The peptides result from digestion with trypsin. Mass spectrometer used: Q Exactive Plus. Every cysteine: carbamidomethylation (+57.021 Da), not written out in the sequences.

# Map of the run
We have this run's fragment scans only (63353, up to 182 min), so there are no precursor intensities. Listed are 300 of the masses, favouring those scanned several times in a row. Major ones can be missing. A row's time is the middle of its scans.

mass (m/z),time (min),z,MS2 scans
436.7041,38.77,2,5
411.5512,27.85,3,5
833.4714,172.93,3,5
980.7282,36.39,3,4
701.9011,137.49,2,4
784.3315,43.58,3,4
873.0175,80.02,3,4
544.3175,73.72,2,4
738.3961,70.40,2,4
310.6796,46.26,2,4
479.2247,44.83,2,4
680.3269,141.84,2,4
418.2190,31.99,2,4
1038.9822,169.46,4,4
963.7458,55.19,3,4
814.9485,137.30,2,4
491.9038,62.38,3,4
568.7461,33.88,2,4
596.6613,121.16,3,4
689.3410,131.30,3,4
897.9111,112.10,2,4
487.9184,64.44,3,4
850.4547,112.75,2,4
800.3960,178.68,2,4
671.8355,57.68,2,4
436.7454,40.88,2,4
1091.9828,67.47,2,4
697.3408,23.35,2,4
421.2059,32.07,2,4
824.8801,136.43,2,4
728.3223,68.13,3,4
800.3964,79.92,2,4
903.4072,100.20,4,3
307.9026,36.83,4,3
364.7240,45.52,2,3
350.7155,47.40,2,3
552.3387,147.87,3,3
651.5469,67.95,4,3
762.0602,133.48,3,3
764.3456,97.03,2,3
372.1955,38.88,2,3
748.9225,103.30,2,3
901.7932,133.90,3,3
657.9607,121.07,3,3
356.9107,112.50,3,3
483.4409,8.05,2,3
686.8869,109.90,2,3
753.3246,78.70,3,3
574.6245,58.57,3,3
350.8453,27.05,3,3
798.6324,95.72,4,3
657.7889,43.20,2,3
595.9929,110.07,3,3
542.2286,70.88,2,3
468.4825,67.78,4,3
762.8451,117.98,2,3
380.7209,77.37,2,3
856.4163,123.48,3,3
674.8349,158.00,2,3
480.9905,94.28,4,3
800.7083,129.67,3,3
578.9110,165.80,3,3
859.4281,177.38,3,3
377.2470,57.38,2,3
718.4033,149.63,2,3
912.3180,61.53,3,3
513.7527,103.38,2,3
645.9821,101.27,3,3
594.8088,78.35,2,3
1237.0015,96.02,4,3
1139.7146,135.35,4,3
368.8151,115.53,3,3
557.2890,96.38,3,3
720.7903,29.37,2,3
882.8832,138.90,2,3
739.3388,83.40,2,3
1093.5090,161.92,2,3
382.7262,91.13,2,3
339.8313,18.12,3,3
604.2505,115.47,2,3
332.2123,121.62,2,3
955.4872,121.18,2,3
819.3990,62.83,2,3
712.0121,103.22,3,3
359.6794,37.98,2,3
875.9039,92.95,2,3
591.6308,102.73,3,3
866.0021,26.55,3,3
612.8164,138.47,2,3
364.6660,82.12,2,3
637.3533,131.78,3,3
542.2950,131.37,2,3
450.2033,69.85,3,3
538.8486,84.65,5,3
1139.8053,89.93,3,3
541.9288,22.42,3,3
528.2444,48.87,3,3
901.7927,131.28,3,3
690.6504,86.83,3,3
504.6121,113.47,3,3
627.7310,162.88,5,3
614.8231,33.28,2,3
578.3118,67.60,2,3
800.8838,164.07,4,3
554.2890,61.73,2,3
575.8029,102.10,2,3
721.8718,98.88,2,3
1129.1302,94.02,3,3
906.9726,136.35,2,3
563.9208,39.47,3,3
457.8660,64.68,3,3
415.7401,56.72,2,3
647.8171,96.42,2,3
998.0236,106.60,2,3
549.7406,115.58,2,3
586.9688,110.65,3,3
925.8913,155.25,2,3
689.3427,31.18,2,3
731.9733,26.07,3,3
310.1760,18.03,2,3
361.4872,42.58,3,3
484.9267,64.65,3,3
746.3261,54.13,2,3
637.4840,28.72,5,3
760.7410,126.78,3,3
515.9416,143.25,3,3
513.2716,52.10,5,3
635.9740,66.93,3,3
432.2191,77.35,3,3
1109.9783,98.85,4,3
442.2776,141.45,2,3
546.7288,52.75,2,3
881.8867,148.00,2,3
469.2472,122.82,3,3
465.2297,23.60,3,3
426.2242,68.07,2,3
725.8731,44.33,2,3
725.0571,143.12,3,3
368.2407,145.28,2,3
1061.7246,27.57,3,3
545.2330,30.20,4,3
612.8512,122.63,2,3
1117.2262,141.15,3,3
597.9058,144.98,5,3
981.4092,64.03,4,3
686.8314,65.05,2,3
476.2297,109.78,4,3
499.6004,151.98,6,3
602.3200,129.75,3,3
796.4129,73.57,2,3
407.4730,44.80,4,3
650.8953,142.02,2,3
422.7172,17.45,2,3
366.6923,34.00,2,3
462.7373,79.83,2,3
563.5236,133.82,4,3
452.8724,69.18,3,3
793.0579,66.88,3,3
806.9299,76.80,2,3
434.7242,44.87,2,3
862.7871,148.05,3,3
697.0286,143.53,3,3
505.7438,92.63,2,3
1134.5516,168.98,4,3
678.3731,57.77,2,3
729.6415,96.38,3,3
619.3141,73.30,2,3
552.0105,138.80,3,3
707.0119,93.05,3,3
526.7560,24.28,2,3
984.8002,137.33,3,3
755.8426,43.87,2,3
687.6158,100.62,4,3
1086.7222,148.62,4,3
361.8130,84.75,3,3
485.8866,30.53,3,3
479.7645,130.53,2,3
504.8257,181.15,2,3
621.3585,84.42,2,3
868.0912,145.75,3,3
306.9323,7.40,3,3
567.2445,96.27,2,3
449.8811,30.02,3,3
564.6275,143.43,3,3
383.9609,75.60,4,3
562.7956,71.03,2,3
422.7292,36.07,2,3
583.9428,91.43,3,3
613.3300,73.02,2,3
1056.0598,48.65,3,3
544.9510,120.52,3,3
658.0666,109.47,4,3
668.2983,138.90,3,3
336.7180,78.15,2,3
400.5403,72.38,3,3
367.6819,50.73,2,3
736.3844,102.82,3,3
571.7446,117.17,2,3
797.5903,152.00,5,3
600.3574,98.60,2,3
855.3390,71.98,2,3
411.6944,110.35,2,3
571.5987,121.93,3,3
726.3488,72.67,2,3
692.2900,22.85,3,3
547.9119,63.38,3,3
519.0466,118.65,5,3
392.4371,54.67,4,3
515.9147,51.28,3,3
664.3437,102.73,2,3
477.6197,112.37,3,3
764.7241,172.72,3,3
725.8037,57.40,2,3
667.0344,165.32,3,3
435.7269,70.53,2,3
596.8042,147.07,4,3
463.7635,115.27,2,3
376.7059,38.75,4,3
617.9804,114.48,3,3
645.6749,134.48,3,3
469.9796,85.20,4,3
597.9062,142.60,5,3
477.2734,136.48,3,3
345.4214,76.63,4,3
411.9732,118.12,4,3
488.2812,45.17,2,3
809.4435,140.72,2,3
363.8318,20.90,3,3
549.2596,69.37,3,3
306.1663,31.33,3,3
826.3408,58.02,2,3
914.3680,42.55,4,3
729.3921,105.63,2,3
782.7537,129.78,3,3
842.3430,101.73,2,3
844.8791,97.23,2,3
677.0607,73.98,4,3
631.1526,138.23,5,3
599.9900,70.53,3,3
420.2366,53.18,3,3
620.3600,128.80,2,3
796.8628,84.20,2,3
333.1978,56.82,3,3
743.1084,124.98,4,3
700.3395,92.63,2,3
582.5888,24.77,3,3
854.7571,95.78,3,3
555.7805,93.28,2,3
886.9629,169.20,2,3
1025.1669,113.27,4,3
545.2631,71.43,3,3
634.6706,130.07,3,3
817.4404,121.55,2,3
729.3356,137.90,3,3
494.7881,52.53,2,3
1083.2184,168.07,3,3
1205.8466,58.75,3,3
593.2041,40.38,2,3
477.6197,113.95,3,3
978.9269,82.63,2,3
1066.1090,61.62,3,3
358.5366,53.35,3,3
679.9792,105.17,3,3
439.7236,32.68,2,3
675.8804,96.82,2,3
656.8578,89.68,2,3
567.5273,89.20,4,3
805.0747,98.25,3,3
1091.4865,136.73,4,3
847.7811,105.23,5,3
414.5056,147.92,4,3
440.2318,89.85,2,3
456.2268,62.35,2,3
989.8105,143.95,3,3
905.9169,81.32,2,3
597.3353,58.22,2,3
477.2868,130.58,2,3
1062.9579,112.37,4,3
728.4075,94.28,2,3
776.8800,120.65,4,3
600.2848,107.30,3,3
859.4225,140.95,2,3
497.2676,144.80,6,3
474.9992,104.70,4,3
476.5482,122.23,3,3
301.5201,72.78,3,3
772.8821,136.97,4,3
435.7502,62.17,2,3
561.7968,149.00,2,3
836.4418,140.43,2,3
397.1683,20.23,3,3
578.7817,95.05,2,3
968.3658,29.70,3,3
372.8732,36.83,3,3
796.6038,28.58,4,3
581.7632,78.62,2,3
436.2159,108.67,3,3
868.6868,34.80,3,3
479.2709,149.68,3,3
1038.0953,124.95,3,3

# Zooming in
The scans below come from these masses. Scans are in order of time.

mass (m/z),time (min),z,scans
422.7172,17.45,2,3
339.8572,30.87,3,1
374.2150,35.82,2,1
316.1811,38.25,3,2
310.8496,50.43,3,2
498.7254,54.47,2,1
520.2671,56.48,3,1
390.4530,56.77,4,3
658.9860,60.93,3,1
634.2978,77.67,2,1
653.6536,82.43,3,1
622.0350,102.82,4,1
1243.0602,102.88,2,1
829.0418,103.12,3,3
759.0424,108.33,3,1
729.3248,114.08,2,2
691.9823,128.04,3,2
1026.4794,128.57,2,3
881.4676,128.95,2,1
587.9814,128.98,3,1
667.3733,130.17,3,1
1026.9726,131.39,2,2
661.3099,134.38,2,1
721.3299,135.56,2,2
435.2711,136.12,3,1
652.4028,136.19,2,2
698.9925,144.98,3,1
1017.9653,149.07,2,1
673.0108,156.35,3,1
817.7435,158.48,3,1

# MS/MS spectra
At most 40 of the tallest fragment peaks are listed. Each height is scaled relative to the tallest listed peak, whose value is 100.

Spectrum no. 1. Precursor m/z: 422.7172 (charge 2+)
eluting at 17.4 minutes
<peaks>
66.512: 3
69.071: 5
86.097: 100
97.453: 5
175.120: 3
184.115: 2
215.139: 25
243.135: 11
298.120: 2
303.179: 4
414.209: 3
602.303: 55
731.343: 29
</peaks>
Best hit: IEGNQGAR (75%)
Peak labels: 175.120 [y1], 303.179 [y3], 602.303 [y6], 731.343 [y7], 243.135 [b2], 215.139 [a2], 414.209 [parent-NH3 2+], 86.097 [imm. L/I]

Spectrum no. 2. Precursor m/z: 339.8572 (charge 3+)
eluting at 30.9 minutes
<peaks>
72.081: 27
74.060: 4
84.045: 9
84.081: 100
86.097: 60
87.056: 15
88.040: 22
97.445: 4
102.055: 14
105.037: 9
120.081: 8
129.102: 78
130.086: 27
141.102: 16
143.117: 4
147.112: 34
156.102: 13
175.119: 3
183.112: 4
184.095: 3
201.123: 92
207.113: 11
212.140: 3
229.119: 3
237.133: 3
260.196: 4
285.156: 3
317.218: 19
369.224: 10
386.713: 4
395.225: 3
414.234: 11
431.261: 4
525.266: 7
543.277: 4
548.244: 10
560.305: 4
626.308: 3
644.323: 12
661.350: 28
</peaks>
Best hit: DIKTENGLK (99%)
Peak labels: 147.112 [y1], 74.060 [y1 2+], 260.196 [y2], 317.218 [y3], 431.261 [y4], 560.305 [y5], 661.350 [y6], 395.225 [y7 2+], 229.119 [b2], 129.102 [y1-H2O], 130.086 [y1-NH3], 414.234 [y4-NH3], 543.277 [y5-NH3], 644.323 [y6-NH3], 386.713 [y7-NH3 2+], 88.040 [a1], 201.123 [a2], 285.156 [internal-NGL], 84.045 [imm. E-H2O], 84.081 [imm. K-NH3], 86.097 [imm. L/I], 87.056 [imm. N], 102.055 [imm. E]

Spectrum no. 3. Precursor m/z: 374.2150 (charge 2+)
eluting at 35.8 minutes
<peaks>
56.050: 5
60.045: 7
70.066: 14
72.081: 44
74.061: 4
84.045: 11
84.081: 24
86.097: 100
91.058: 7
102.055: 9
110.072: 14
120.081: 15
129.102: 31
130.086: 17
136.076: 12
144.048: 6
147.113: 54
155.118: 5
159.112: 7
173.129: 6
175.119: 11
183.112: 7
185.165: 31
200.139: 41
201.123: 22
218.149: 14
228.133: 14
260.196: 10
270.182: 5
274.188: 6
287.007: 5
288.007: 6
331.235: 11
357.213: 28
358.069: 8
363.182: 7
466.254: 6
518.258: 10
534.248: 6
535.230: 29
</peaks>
Best hit: no reliable match

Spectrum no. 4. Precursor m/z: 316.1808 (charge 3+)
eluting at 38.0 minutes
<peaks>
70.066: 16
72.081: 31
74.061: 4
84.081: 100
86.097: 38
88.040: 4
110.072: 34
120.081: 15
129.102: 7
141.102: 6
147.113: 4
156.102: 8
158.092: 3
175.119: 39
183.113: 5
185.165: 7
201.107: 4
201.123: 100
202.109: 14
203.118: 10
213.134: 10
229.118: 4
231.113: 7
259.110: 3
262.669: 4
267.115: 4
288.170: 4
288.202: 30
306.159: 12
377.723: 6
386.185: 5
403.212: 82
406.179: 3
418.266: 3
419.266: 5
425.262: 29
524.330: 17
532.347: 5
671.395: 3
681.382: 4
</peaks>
Best hit: KM(+15.99)FVHLR (99%)
Peak labels: 175.119 [y1], 288.202 [y2], 425.262 [y3], 213.134 [y3 2+], 524.330 [y4], 262.669 [y4 2+], 671.395 [y5], 158.092 [y1-NH3], 259.110 [b2-NH3], 406.179 [b3-NH3], 72.081 [imm. V], 84.081 [imm. K-NH3], 86.097 [imm. L/I], 110.072 [imm. H], 120.081 [imm. F]

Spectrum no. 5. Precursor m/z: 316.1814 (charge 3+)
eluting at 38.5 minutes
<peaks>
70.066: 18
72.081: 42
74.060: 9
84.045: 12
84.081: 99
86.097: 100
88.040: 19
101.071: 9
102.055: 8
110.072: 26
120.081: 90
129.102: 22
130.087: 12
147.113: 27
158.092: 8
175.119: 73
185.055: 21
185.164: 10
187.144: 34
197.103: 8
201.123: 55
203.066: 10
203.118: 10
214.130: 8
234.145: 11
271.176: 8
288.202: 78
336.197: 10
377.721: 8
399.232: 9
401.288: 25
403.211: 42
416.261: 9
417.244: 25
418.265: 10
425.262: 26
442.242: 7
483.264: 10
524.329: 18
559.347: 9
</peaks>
Same precursor as scan 4. The peaks in common include that scan's y1, y2, y3 and y4.
Best hit: KM(+15.99)FVHLR (99%)
Peak labels: 175.119 [y1], 288.202 [y2], 425.262 [y3], 524.329 [y4], 158.092 [y1-NH3], 271.176 [y2-NH3], 72.081 [imm. V], 84.081 [imm. K-NH3], 86.097 [imm. L/I], 110.072 [imm. H], 120.081 [imm. F]

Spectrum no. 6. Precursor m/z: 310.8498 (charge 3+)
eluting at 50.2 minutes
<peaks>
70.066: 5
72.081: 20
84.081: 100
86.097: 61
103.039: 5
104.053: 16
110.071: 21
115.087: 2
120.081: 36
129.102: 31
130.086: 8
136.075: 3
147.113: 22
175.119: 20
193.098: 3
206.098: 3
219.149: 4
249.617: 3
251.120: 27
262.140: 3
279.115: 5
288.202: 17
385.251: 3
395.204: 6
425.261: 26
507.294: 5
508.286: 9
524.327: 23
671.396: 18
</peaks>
Compared with scan 4, the neutral mass is about 15.99 Da lighter. Recurring here: that scan's y1, y2, y3, y4 and y5.
Best hit: KMFVHLR (99%)
Peak labels: 175.119 [y1], 288.202 [y2], 425.261 [y3], 524.327 [y4], 671.396 [y5], 251.120 [internal-MF-CO], 279.115 [internal-MF], 72.081 [imm. V], 84.081 [imm. K-NH3], 86.097 [imm. L/I], 104.053 [imm. M], 110.071 [imm. H], 120.081 [imm. F]

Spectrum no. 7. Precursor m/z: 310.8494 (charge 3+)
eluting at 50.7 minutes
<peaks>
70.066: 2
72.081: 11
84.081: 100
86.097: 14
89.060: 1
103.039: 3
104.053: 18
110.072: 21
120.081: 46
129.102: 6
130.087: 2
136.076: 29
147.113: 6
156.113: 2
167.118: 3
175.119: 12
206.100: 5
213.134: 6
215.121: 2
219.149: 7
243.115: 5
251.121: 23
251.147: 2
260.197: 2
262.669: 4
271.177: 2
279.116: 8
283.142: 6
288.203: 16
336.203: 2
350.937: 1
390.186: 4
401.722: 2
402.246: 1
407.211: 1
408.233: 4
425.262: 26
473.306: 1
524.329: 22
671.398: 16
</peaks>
The same precursor as scan 6. Recurring here: scan 6's y1, y2, y3, y4 and y5.
Best hit: KMFVHLR (99%)
Peak labels: 175.119 [y1], 288.203 [y2], 425.262 [y3], 213.134 [y3 2+], 524.329 [y4], 262.669 [y4 2+], 671.398 [y5], 336.203 [y5 2+], 401.722 [y6 2+], 407.211 [b3], 271.177 [y2-NH3], 408.233 [y3-NH3], 243.115 [b2-NH3], 390.186 [b3-NH3], 251.121 [internal-MF-CO], 279.116 [internal-MF], 72.081 [imm. V], 84.081 [imm. K-NH3], 86.097 [imm. L/I], 104.053 [imm. M], 110.072 [imm. H], 120.081 [imm. F]

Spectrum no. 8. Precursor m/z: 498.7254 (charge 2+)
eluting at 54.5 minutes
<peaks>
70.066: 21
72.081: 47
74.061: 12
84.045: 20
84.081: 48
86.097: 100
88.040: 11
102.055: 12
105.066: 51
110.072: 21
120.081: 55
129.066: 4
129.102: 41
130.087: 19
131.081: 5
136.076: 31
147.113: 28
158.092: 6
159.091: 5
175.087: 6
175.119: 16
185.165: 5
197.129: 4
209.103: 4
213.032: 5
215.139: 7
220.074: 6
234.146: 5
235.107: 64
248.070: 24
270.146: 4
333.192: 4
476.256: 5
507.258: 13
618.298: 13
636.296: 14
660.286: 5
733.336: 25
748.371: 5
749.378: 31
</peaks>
Best hit: SCLESSWK (99%)
Peak labels: 147.113 [y1], 333.192 [y2], 507.258 [y4], 636.296 [y5], 749.378 [y6], 248.070 [b2], 129.102 [y1-H2O], 130.087 [y1-NH3], 220.074 [a2], 84.045 [imm. E-H2O], 84.081 [imm. K-NH3], 86.097 [imm. L/I], 102.055 [imm. E], 159.091 [imm. W]

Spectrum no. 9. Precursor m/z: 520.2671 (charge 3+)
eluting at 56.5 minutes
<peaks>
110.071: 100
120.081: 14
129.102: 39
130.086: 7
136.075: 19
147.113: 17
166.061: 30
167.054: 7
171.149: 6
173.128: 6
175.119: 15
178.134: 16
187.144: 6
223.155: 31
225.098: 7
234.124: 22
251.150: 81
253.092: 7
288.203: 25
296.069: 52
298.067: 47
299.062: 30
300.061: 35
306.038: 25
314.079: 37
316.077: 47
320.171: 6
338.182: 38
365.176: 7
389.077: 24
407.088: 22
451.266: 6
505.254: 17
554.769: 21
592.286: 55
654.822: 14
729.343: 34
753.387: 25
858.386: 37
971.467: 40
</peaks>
Best hit: LHSLHLEHSCLGR (99%)
Peak labels: 175.119 [y1], 505.254 [y4], 592.286 [y5], 729.343 [y6], 365.176 [y6 2+], 858.386 [y7], 971.467 [y8], 554.769 [y9 2+], 654.822 [y11 2+], 251.150 [b2], 338.182 [b3], 451.266 [b4], 320.171 [b3-H2O], 223.155 [a2], 225.098 [internal-HS], 110.071 [imm. H]

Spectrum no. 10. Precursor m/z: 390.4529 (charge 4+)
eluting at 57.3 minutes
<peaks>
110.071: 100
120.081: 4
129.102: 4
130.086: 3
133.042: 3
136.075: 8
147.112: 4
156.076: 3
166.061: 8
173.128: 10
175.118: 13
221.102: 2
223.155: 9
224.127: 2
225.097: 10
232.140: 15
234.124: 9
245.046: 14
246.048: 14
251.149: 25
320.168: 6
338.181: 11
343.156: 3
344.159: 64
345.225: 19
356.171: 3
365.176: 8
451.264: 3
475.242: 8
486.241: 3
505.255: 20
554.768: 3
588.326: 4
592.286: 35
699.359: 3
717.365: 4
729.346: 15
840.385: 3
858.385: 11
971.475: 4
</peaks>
Same neutral mass as scan 9, at another charge. The peaks in common include scan 9's y1, y4, y5, y6, y6 2+, y7, y8 and y9 2+.
Best hit: LHSLHLEHSCLGR (99%)
Peak labels: 175.118 [y1], 232.140 [y2], 345.225 [y3], 505.255 [y4], 592.286 [y5], 729.346 [y6], 365.176 [y6 2+], 858.385 [y7], 971.475 [y8], 486.241 [y8 2+], 554.768 [y9 2+], 251.149 [b2], 338.181 [b3], 451.264 [b4], 588.326 [b5], 356.171 [y6-H2O 2+], 840.385 [y7-H2O], 320.168 [b3-H2O], 223.155 [a2], 225.097 [internal-HS], 475.242 [internal-HSLH], 110.071 [imm. H], 133.042 [imm. C(cam)]

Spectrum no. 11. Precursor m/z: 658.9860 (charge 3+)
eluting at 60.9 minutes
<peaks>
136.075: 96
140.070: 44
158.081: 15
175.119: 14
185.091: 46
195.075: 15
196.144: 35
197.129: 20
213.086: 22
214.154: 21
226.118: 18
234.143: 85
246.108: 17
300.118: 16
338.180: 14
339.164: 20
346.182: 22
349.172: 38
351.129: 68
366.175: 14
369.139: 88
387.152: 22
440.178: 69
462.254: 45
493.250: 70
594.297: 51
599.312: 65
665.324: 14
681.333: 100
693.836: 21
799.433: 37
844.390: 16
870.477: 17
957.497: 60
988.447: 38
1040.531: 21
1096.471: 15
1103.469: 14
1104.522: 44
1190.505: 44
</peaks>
Best hit: ETSSALGPQM(+15.99)SATVHLDSK (98%)
Peak labels: 234.143 [y2], 349.172 [y3], 462.254 [y4], 599.312 [y5], 799.433 [y7], 957.497 [y9], 1104.522 [y10], 665.324 [y12 2+], 693.836 [y13 2+], 1040.531 [y10-CH4SO], 213.086 [b2-H2O], 300.118 [b3-H2O], 387.152 [b4-H2O], 246.108 [internal-SSA], 338.180 [internal-TVH], 366.175 [internal-HLD]

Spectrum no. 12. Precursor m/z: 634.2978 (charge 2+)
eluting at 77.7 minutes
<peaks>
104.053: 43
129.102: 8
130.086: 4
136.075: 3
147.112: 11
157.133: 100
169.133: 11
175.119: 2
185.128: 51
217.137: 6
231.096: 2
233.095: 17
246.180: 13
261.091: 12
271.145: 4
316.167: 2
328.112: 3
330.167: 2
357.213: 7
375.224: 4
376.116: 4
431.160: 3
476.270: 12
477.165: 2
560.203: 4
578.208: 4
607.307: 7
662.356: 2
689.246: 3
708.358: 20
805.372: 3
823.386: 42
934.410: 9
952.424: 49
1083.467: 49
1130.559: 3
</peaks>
Best hit: ALMEDTMTEVK (99%)
Peak labels: 147.112 [y1], 246.180 [y2], 375.224 [y3], 476.270 [y4], 607.307 [y5], 708.358 [y6], 823.386 [y7], 952.424 [y8], 1083.467 [y9], 185.128 [b2], 316.167 [b3], 129.102 [y1-H2O], 130.086 [y1-NH3], 357.213 [y3-H2O], 805.372 [y7-H2O], 934.410 [y8-H2O], 157.133 [a2], 231.096 [internal-TE], 233.095 [internal-TM], 261.091 [internal-ME], 330.167 [internal-TEV], 376.116 [internal-MED], 477.165 [internal-MEDT], 104.053 [imm. M]

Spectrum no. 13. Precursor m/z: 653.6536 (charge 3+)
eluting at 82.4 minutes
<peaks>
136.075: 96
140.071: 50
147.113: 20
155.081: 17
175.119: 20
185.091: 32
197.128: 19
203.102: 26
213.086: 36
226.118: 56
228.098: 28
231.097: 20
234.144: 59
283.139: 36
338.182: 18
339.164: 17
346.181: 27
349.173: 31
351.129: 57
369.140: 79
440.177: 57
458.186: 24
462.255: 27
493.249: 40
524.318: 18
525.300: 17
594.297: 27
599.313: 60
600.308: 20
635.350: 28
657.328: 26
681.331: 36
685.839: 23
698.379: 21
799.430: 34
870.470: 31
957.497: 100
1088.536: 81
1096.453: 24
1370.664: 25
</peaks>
Relative to scan 11, the neutral mass is about 16.00 Da lighter. Shared peaks include that scan's y2, y3, y4, y5, y7 and y9. Moved by the same mass, divided by the ion's charge: scan 11's y10 to 1088.536, y12 2+ to 657.328, y13 2+ to 685.839.
Best hit: ETSSALGPQMSATVHLDSK (99%)
Peak labels: 147.113 [y1], 234.144 [y2], 349.173 [y3], 462.255 [y4], 599.313 [y5], 698.379 [y6], 799.430 [y7], 870.470 [y8], 957.497 [y9], 1088.536 [y10], 657.328 [y12 2+], 1370.664 [y13], 685.839 [y13 2+], 231.097 [b2], 213.086 [b2-H2O], 458.186 [b5-H2O], 203.102 [a2], 155.081 [internal-GP], 226.118 [internal-PQ], 283.139 [internal-GPQ], 338.182 [internal-TVH]

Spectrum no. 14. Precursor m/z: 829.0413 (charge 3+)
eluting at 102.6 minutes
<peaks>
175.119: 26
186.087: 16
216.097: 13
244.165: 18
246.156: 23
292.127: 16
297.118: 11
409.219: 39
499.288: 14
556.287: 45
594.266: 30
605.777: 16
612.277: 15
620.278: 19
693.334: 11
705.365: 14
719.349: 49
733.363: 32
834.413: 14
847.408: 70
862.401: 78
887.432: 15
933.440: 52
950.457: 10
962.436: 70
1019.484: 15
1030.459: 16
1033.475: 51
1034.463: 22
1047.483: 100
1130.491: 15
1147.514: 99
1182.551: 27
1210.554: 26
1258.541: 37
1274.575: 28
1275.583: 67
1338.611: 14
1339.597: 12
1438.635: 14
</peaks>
Best hit: AYRDNLEANYQNADQYFYAR (99%)
Peak labels: 175.119 [y1], 246.156 [y2], 409.219 [y3], 556.287 [y4], 719.349 [y5], 847.408 [y6], 962.436 [y7], 1033.475 [y8], 1147.514 [y9], 1275.583 [y10], 1438.635 [y11], 620.278 [b5], 733.363 [b6], 862.401 [b7], 933.440 [b8], 1047.483 [b9], 1210.554 [b10], 605.777 [b10 2+], 1338.611 [b11], 1130.491 [y9-NH3], 1258.541 [y10-NH3], 1030.459 [b9-NH3], 705.365 [a6], 834.413 [a7], 1019.484 [a9], 1182.551 [a10], 186.087 [internal-AN], 292.127 [internal-YQ]

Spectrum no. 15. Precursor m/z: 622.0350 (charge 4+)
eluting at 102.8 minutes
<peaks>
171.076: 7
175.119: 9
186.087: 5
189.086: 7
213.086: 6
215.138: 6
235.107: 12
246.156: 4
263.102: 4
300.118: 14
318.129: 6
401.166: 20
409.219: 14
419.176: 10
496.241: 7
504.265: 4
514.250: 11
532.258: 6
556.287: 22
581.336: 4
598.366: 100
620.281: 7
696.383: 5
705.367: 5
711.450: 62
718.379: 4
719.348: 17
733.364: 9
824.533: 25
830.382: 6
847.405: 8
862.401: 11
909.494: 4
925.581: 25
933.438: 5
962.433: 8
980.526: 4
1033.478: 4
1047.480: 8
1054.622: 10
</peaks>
The same neutral mass as scan 14, in a different charge state and at about the same time. The peaks in common include scan 14's y1, y2, y3, y4, y5, y6, y7 and y8.
Best hit: AYRDNLEANYQNADQYFYAR (99%)
Peak labels: 175.119 [y1], 246.156 [y2], 409.219 [y3], 556.287 [y4], 719.348 [y5], 847.405 [y6], 962.433 [y7], 1033.478 [y8], 235.107 [b2], 620.281 [b5], 733.364 [b6], 862.401 [b7], 933.438 [b8], 1047.480 [b9], 830.382 [y6-NH3], 705.367 [a6]
Probably mixed in: TSETIIPLNVR (2+), giving 189.086 [b2], 318.129 [b3], 419.176 [b4], 532.258 [b5], 598.366 [y5], 711.450 [y6], 824.533 [y7], 925.581 [y8], 1054.622 [y9]

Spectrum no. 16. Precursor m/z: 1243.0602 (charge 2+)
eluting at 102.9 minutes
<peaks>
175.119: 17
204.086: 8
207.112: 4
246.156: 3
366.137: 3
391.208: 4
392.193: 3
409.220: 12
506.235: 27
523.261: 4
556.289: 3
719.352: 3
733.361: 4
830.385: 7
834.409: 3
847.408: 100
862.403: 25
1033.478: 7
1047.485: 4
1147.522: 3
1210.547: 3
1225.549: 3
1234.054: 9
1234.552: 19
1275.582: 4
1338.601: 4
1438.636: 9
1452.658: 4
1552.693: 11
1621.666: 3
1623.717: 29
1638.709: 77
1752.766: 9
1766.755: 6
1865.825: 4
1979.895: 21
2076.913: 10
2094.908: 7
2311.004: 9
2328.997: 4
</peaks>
The same neutral mass as scan 14, in a different charge state and at about the same time. Shared peaks include scan 14's y3, y4, y5, y6, y8, y9, y10 and y11.
Best hit: AYRDNLEANYQNADQYFYAR (99%)
Peak labels: 175.119 [y1], 246.156 [y2], 409.220 [y3], 556.289 [y4], 719.352 [y5], 847.408 [y6], 1033.478 [y8], 1147.522 [y9], 1275.582 [y10], 1438.636 [y11], 1552.693 [y12], 1623.717 [y13], 1752.766 [y14], 1865.825 [y15], 1979.895 [y16], 2094.908 [y17], 391.208 [b3], 506.235 [b4], 733.361 [b6], 862.403 [b7], 1047.485 [b9], 1210.547 [b10], 1338.601 [b11], 1452.658 [b12], 1638.709 [b14], 1766.755 [b15], 2076.913 [b17], 2311.004 [b19], 392.193 [y3-NH3], 830.385 [y6-NH3], 1621.666 [b14-NH3], 207.112 [a2], 834.409 [a7], 1234.054 [parent-H2O 2+], 1234.552 [parent-NH3 2+]

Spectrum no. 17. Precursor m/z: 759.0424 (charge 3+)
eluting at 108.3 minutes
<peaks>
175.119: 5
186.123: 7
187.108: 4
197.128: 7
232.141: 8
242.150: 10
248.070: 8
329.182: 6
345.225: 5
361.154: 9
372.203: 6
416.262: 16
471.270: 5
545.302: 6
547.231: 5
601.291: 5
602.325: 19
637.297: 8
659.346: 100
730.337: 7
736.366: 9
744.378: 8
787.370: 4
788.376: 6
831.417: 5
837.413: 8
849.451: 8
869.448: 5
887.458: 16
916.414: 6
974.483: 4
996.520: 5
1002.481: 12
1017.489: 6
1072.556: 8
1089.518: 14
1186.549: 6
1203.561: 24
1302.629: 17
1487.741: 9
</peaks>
Best hit: AAVSCLWGKVNSDEVGGEALGR (99%)
Peak labels: 175.119 [y1], 232.141 [y2], 345.225 [y3], 416.262 [y4], 545.302 [y5], 602.325 [y6], 659.346 [y7], 887.458 [y9], 1002.481 [y10], 1089.518 [y11], 1203.561 [y12], 1302.629 [y13], 1487.741 [y15], 744.378 [y15 2+], 1017.489 [y19 2+], 242.150 [b3], 329.182 [b4], 788.376 [b7], 1072.556 [b10], 869.448 [y9-H2O], 186.123 [internal-GK], 187.108 [internal-VS], 248.070 [internal-SC], 361.154 [internal-SCL], 372.203 [internal-WGK], 471.270 [internal-WGKV], 547.231 [internal-SCLW]

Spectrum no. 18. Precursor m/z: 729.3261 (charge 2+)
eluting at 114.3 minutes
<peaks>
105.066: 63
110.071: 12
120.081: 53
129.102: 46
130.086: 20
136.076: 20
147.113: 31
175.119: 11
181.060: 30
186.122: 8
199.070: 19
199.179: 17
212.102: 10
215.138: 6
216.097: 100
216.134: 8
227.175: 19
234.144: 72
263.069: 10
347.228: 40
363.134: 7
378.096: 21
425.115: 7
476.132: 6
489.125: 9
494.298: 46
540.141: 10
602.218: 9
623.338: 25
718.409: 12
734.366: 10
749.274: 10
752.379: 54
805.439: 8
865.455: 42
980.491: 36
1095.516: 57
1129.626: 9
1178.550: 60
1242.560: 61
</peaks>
Best hit: SQM(+15.99)DDLEEFLSK (99%)
Peak labels: 147.113 [y1], 234.144 [y2], 347.228 [y3], 494.298 [y4], 623.338 [y5], 752.379 [y6], 980.491 [y8], 1095.516 [y9], 1242.560 [y10], 216.097 [b2], 363.134 [b3], 129.102 [y1-H2O], 130.086 [y1-NH3], 216.134 [y2-H2O], 734.366 [y6-H2O], 1178.550 [y10-CH4SO], 199.070 [b2-NH3], 263.069 [internal-M(+15.99)D], 378.096 [internal-M(+15.99)DD], 120.081 [imm. F]

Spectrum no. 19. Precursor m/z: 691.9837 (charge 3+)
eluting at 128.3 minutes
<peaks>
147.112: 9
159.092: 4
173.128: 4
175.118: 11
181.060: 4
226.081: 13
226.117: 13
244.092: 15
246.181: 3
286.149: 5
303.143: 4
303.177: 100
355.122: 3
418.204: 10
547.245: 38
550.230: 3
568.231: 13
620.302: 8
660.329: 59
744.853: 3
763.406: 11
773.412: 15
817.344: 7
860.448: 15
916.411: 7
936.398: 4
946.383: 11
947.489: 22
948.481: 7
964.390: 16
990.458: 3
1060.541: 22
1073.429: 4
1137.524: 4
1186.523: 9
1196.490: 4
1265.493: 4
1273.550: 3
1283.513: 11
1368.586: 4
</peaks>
Best hit: ENENVINEYSSILEDQR plus a sodium ion in place of a proton (+21.982 Da), site not determined (90%)
Peak labels: 175.118 [y1], 303.177 [y2], 418.204 [y3], 547.245 [y4], 660.329 [y5], 773.412 [y6], 860.448 [y7], 744.853 [y12 2+], 244.092 [b2], 964.390 [b8], 286.149 [y2-NH3], 226.081 [b2-H2O], 355.122 [b3-H2O], 568.231 [b5-H2O], 946.383 [b8-H2O], 1196.490 [b10-H2O], 1283.513 [b11-H2O], 936.398 [a8]

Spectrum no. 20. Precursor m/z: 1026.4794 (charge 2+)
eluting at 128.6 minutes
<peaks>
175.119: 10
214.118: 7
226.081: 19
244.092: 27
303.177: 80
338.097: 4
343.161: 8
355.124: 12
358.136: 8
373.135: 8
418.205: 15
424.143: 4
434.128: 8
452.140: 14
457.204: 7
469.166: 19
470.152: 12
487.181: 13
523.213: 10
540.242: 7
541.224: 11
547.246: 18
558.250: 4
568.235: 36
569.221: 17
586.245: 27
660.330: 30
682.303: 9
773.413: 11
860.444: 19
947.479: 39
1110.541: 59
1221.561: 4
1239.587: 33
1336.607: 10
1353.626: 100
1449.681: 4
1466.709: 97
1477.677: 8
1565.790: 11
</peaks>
Against scan 19, this peptide measures about 21.99 Da lighter. Recurring here: scan 19's b2, y1, y2, y3, y4, y5, y6 and y7.
Best hit: ENENVINEYSSILEDQR (99%)
Peak labels: 175.119 [y1], 303.177 [y2], 418.205 [y3], 547.246 [y4], 660.330 [y5], 773.413 [y6], 860.444 [y7], 947.479 [y8], 1110.541 [y9], 1239.587 [y10], 1353.626 [y11], 1466.709 [y12], 1565.790 [y13], 244.092 [b2], 373.135 [b3], 487.181 [b4], 586.245 [b5], 1336.607 [y11-NH3], 1449.681 [y12-NH3], 226.081 [b2-H2O], 355.124 [b3-H2O], 469.166 [b4-H2O], 470.152 [b4-NH3], 568.235 [b5-H2O], 569.221 [b5-NH3], 682.303 [b6-NH3], 558.250 [a5], 214.118 [internal-NV], 343.161 [internal-ENV], 358.136 [internal-NEN], 457.204 [internal-NENV]

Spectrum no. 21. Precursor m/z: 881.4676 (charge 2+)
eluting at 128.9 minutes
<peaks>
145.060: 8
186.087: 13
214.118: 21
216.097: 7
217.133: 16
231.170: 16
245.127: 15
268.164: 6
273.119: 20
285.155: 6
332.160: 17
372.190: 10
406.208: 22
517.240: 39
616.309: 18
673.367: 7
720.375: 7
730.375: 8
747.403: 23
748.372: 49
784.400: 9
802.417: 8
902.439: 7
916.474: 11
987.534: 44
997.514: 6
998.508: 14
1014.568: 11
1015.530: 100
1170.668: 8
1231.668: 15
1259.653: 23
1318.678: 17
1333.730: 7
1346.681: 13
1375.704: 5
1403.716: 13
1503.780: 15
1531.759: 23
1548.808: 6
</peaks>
Best hit: VNTNYRPGLPFSGQVL (99%)
Peak labels: 231.170 [y2], 747.403 [y7], 1014.568 [y10], 1170.668 [y11], 1333.730 [y12], 1548.808 [y14], 214.118 [b2], 748.372 [b6], 902.439 [b8], 1015.530 [b9], 1259.653 [b11], 1346.681 [b12], 1403.716 [b13], 1531.759 [b14], 997.514 [b9-H2O], 998.508 [b9-NH3], 720.375 [a6], 987.534 [a9], 1375.704 [a13], 145.060 [internal-SG], 186.087 [internal-GQ], 216.097 [internal-NT], 217.133 [internal-PF-CO], 245.127 [internal-PF], 268.164 [internal-PGL], 273.119 [internal-SGQ], 285.155 [internal-GQV], 332.160 [internal-PFS], 372.190 [internal-SGQV], 517.240 [internal-PFSGQ], 616.309 [internal-PFSGQV]

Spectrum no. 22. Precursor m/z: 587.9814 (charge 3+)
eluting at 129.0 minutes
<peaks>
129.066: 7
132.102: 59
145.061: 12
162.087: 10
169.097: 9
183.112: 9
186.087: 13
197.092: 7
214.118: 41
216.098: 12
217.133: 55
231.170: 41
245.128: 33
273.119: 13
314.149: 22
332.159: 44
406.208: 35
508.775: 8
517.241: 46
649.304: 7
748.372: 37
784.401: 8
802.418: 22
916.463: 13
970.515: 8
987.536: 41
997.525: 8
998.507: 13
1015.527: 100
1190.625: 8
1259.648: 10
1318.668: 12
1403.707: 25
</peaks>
The same neutral mass as scan 21, at another charge and at about the same time. The peaks in common include that scan's b2, b6, b9, b11, b13 and y2.
Best hit: VNTNYRPGLPFSGQVL (90%)
Peak labels: 132.102 [y1], 231.170 [y2], 214.118 [b2], 748.372 [b6], 1015.527 [b9], 1259.648 [b11], 1403.707 [b13], 197.092 [b2-NH3], 997.525 [b9-H2O], 998.507 [b9-NH3], 987.536 [a9], 145.061 [internal-SG], 186.087 [internal-GQ], 216.098 [internal-NT], 217.133 [internal-PF-CO], 245.128 [internal-PF], 273.119 [internal-SGQ], 314.149 [internal-PFS-H2O], 332.159 [internal-PFS], 517.241 [internal-PFSGQ]

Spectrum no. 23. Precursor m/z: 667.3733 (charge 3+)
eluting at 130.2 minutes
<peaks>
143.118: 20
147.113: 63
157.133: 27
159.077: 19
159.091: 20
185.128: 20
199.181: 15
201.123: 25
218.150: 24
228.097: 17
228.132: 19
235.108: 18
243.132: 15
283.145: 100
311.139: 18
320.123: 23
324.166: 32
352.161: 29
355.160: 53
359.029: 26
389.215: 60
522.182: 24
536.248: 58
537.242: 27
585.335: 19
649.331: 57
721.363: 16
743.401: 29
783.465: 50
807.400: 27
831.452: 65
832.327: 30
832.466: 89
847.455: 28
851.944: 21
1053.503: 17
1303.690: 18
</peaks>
Best hit: no confident match

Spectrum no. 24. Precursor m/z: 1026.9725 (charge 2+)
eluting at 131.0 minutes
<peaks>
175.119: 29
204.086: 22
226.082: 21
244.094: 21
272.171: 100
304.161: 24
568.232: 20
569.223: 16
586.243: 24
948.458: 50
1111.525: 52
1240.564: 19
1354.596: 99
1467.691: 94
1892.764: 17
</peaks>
Compared with scan 20, this peptide measures about 0.99 Da heavier. Recurring here: scan 20's b2, b5 and y1. Shifted by that mass: scan 20's y2 to 304.161, y8 to 948.458, y9 to 1111.525, y10 to 1240.564, y11 to 1354.596.
Best hit: ENENVINEYSSILEDQ(+0.98)R (99%)
Peak labels: 175.119 [y1], 304.161 [y2], 948.458 [y8], 1111.525 [y9], 1240.564 [y10], 1354.596 [y11], 1467.691 [y12], 244.094 [b2], 586.243 [b5], 226.082 [b2-H2O], 568.232 [b5-H2O], 569.223 [b5-NH3]

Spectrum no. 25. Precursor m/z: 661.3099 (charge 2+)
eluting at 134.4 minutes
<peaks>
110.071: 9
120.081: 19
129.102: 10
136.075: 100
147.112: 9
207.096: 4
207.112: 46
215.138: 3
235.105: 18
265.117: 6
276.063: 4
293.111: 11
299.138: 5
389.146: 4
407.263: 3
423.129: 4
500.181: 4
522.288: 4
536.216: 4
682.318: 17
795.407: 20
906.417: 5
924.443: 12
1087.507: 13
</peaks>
Best hit: AYYEICDFLK (99%)
Peak labels: 147.112 [y1], 407.263 [y3], 522.288 [y4], 682.318 [y5], 795.407 [y6], 924.443 [y7], 1087.507 [y8], 235.105 [b2], 129.102 [y1-H2O], 207.112 [a2], 265.117 [internal-YE-CO], 276.063 [internal-CD], 293.111 [internal-YE], 389.146 [internal-ICD], 423.129 [internal-CDF], 536.216 [internal-ICDF], 120.081 [imm. F], 136.075 [imm. Y]

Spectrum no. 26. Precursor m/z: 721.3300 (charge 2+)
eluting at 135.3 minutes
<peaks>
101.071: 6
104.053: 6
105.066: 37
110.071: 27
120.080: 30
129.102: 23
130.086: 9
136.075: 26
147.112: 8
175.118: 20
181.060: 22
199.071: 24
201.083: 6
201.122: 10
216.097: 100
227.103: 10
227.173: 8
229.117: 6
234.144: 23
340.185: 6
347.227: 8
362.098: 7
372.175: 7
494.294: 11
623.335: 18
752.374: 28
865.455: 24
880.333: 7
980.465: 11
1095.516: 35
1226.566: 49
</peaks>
Against scan 18, this peptide measures about 15.99 Da lighter. Recurring here: scan 18's b2, y1, y2, y3, y4, y5, y6 and y9. Shifted by that mass: that scan's y10 to 1226.566.
Best hit: SQMDDLEEFLSK (99%)
Peak labels: 147.112 [y1], 234.144 [y2], 347.227 [y3], 494.294 [y4], 623.335 [y5], 752.374 [y6], 865.455 [y7], 1095.516 [y9], 1226.566 [y10], 216.097 [b2], 129.102 [y1-H2O], 130.086 [y1-NH3], 199.071 [b2-NH3], 201.122 [internal-LS], 229.117 [internal-DL], 362.098 [internal-MDD], 372.175 [internal-LEE], 101.071 [imm. Q], 104.053 [imm. M], 120.080 [imm. F]

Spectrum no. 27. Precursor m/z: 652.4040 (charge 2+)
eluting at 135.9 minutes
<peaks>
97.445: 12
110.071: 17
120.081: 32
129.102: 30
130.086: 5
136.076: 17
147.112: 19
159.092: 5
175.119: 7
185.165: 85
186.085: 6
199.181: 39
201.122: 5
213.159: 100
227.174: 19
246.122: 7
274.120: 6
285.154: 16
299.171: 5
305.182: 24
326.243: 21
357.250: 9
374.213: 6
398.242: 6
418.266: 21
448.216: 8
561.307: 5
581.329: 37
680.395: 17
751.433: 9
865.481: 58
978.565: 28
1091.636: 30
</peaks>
Best hit: LVLLNAVYLSAK (99%)
Peak labels: 147.112 [y1], 305.182 [y3], 418.266 [y4], 581.329 [y5], 680.395 [y6], 751.433 [y7], 865.481 [y8], 978.565 [y9], 1091.636 [y10], 213.159 [b2], 326.243 [b3], 129.102 [y1-H2O], 130.086 [y1-NH3], 201.122 [y2-NH3], 185.165 [a2], 186.085 [internal-NA], 199.181 [internal-LL-CO], 227.174 [internal-LL], 285.154 [internal-NAV], 299.171 [internal-LNA], 398.242 [internal-LNAV], 448.216 [internal-NAVY], 136.076 [imm. Y]

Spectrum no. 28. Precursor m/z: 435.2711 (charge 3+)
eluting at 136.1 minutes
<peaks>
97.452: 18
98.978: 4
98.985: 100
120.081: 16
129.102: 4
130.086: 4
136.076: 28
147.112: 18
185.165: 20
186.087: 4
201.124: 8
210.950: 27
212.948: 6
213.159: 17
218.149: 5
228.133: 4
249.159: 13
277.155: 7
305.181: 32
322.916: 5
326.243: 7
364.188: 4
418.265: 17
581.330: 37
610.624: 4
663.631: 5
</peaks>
Same neutral mass as scan 27, in a different charge state and at about the same time. Recurring here: that scan's b2, b3, y1, y3, y4 and y5.
Best hit: LVLLNAVYLSAK (99%)
Peak labels: 147.112 [y1], 218.149 [y2], 305.181 [y3], 418.265 [y4], 581.330 [y5], 213.159 [b2], 326.243 [b3], 129.102 [y1-H2O], 130.086 [y1-NH3], 201.124 [y2-NH3], 185.165 [a2], 186.087 [internal-NA], 228.133 [internal-LN], 249.159 [internal-YL-CO], 277.155 [internal-YL], 364.188 [internal-YLS], 136.076 [imm. Y]

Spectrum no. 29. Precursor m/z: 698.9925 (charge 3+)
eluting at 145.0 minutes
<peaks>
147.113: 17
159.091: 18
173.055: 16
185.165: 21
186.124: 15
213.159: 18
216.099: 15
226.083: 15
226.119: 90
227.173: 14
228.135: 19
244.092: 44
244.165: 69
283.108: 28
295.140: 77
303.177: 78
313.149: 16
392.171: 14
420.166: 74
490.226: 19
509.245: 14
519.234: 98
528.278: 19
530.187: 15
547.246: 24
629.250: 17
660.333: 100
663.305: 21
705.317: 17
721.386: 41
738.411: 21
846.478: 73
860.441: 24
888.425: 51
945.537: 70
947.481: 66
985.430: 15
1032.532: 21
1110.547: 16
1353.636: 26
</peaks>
Best hit: no confident match

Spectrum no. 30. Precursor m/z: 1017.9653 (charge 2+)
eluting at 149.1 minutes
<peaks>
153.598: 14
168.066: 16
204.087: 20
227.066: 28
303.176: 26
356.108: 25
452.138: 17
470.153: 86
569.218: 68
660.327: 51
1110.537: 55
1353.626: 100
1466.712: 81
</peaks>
Against scan 20, the neutral mass is about 17.03 Da lighter. Recurring here: that scan's y2, y5, y9, y11 and y12. Shifted by that mass: that scan's b2 to 227.066, b3 to 356.108, b4 to 470.153, b5 to 569.218.
Best hit: EN(-17.03)ENVINEYSSILEDQR (70%)
Peak labels: 303.176 [y2], 660.327 [y5], 1110.537 [y9], 1353.626 [y11], 1466.712 [y12], 227.066 [b2], 356.108 [b3], 470.153 [b4], 569.218 [b5], 452.138 [b4-H2O]

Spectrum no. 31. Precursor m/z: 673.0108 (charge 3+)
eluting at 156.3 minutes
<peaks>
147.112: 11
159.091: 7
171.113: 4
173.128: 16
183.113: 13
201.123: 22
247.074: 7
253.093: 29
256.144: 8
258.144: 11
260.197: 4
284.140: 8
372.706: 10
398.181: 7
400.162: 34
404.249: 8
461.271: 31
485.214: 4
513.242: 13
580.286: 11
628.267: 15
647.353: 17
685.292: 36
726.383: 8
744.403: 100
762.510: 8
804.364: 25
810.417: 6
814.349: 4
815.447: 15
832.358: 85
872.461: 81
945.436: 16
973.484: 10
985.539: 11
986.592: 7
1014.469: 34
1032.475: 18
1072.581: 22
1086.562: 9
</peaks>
Best hit: DHFIDGFISLGAPWGGSIK (99%)
Peak labels: 147.112 [y1], 260.197 [y2], 404.249 [y4], 461.271 [y5], 647.353 [y6], 744.403 [y7], 372.706 [y7 2+], 815.447 [y8], 872.461 [y9], 985.539 [y10], 1072.581 [y11], 253.093 [b2], 400.162 [b3], 513.242 [b4], 628.267 [b5], 685.292 [b6], 832.358 [b7], 945.436 [b8], 1032.475 [b9], 726.383 [y7-H2O], 814.349 [b7-H2O], 1014.469 [b9-H2O], 804.364 [a7], 171.113 [internal-LG], 173.128 [internal-IS-CO], 183.113 [internal-IS-H2O], 201.123 [internal-IS], 256.144 [internal-PW-CO], 258.144 [internal-SLG], 284.140 [internal-PW], 398.181 [internal-PWGG], 485.214 [internal-PWGGS], 159.091 [imm. W]

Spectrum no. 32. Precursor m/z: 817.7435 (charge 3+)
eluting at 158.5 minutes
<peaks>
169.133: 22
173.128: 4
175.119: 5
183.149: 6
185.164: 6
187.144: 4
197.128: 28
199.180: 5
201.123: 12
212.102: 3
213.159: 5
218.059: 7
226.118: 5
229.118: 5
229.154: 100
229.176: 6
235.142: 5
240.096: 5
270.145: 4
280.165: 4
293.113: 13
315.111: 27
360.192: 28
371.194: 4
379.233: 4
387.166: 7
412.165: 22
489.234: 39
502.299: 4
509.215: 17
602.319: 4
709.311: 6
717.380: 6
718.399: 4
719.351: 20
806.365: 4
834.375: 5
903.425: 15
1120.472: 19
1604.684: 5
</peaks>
Best hit: CGPPPPIDNGDITSLSLPVYEPL (90%)
Peak labels: 229.154 [y2], 717.380 [y6], 218.059 [b2], 315.111 [b3], 412.165 [b4], 509.215 [b5], 719.351 [b7], 834.375 [b8], 1120.472 [b11], 602.319 [y5-H2O], 169.133 [internal-PV-CO], 173.128 [internal-SL-CO], 197.128 [internal-PV], 201.123 [internal-SL], 229.118 [internal-ID], 293.113 [internal-YE], 360.192 [internal-PVY], 489.234 [internal-PVYE], 502.299 [internal-PPPPI]

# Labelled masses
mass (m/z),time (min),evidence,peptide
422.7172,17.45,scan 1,IEGNQGAR (uncertain)
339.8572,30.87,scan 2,DIKTENGLK
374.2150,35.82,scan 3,unlabelled
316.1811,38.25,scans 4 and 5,KM(+15.99)FVHLR
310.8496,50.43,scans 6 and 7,KMFVHLR
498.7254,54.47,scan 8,SCLESSWK
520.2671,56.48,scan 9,LHSLHLEHSCLGR
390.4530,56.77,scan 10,LHSLHLEHSCLGR
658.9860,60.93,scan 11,ETSSALGPQM(+15.99)SATVHLDSK
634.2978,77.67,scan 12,ALMEDTMTEVK
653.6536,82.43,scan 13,ETSSALGPQMSATVHLDSK
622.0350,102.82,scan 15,AYRDNLEANYQNADQYFYAR
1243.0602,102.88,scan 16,AYRDNLEANYQNADQYFYAR
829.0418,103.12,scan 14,AYRDNLEANYQNADQYFYAR
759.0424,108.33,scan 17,AAVSCLWGKVNSDEVGGEALGR
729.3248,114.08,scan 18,SQM(+15.99)DDLEEFLSK
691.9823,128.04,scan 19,ENENVINEYSSILEDQR with a sodium ion in place of a proton (+21.982 Da); the site is not settled
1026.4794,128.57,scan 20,ENENVINEYSSILEDQR
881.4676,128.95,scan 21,VNTNYRPGLPFSGQVL
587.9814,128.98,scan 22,VNTNYRPGLPFSGQVL
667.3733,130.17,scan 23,unlabelled
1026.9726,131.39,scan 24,ENENVINEYSSILEDQ(+0.98)R
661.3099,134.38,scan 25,AYYEICDFLK
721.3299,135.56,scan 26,SQMDDLEEFLSK
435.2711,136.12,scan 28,LVLLNAVYLSAK
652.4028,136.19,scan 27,LVLLNAVYLSAK
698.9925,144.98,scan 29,unlabelled
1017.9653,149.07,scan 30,EN(-17.03)ENVINEYSSILEDQR (uncertain)
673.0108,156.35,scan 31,DHFIDGFISLGAPWGGSIK
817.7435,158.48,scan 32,CGPPPPIDNGDITSLSLPVYEPL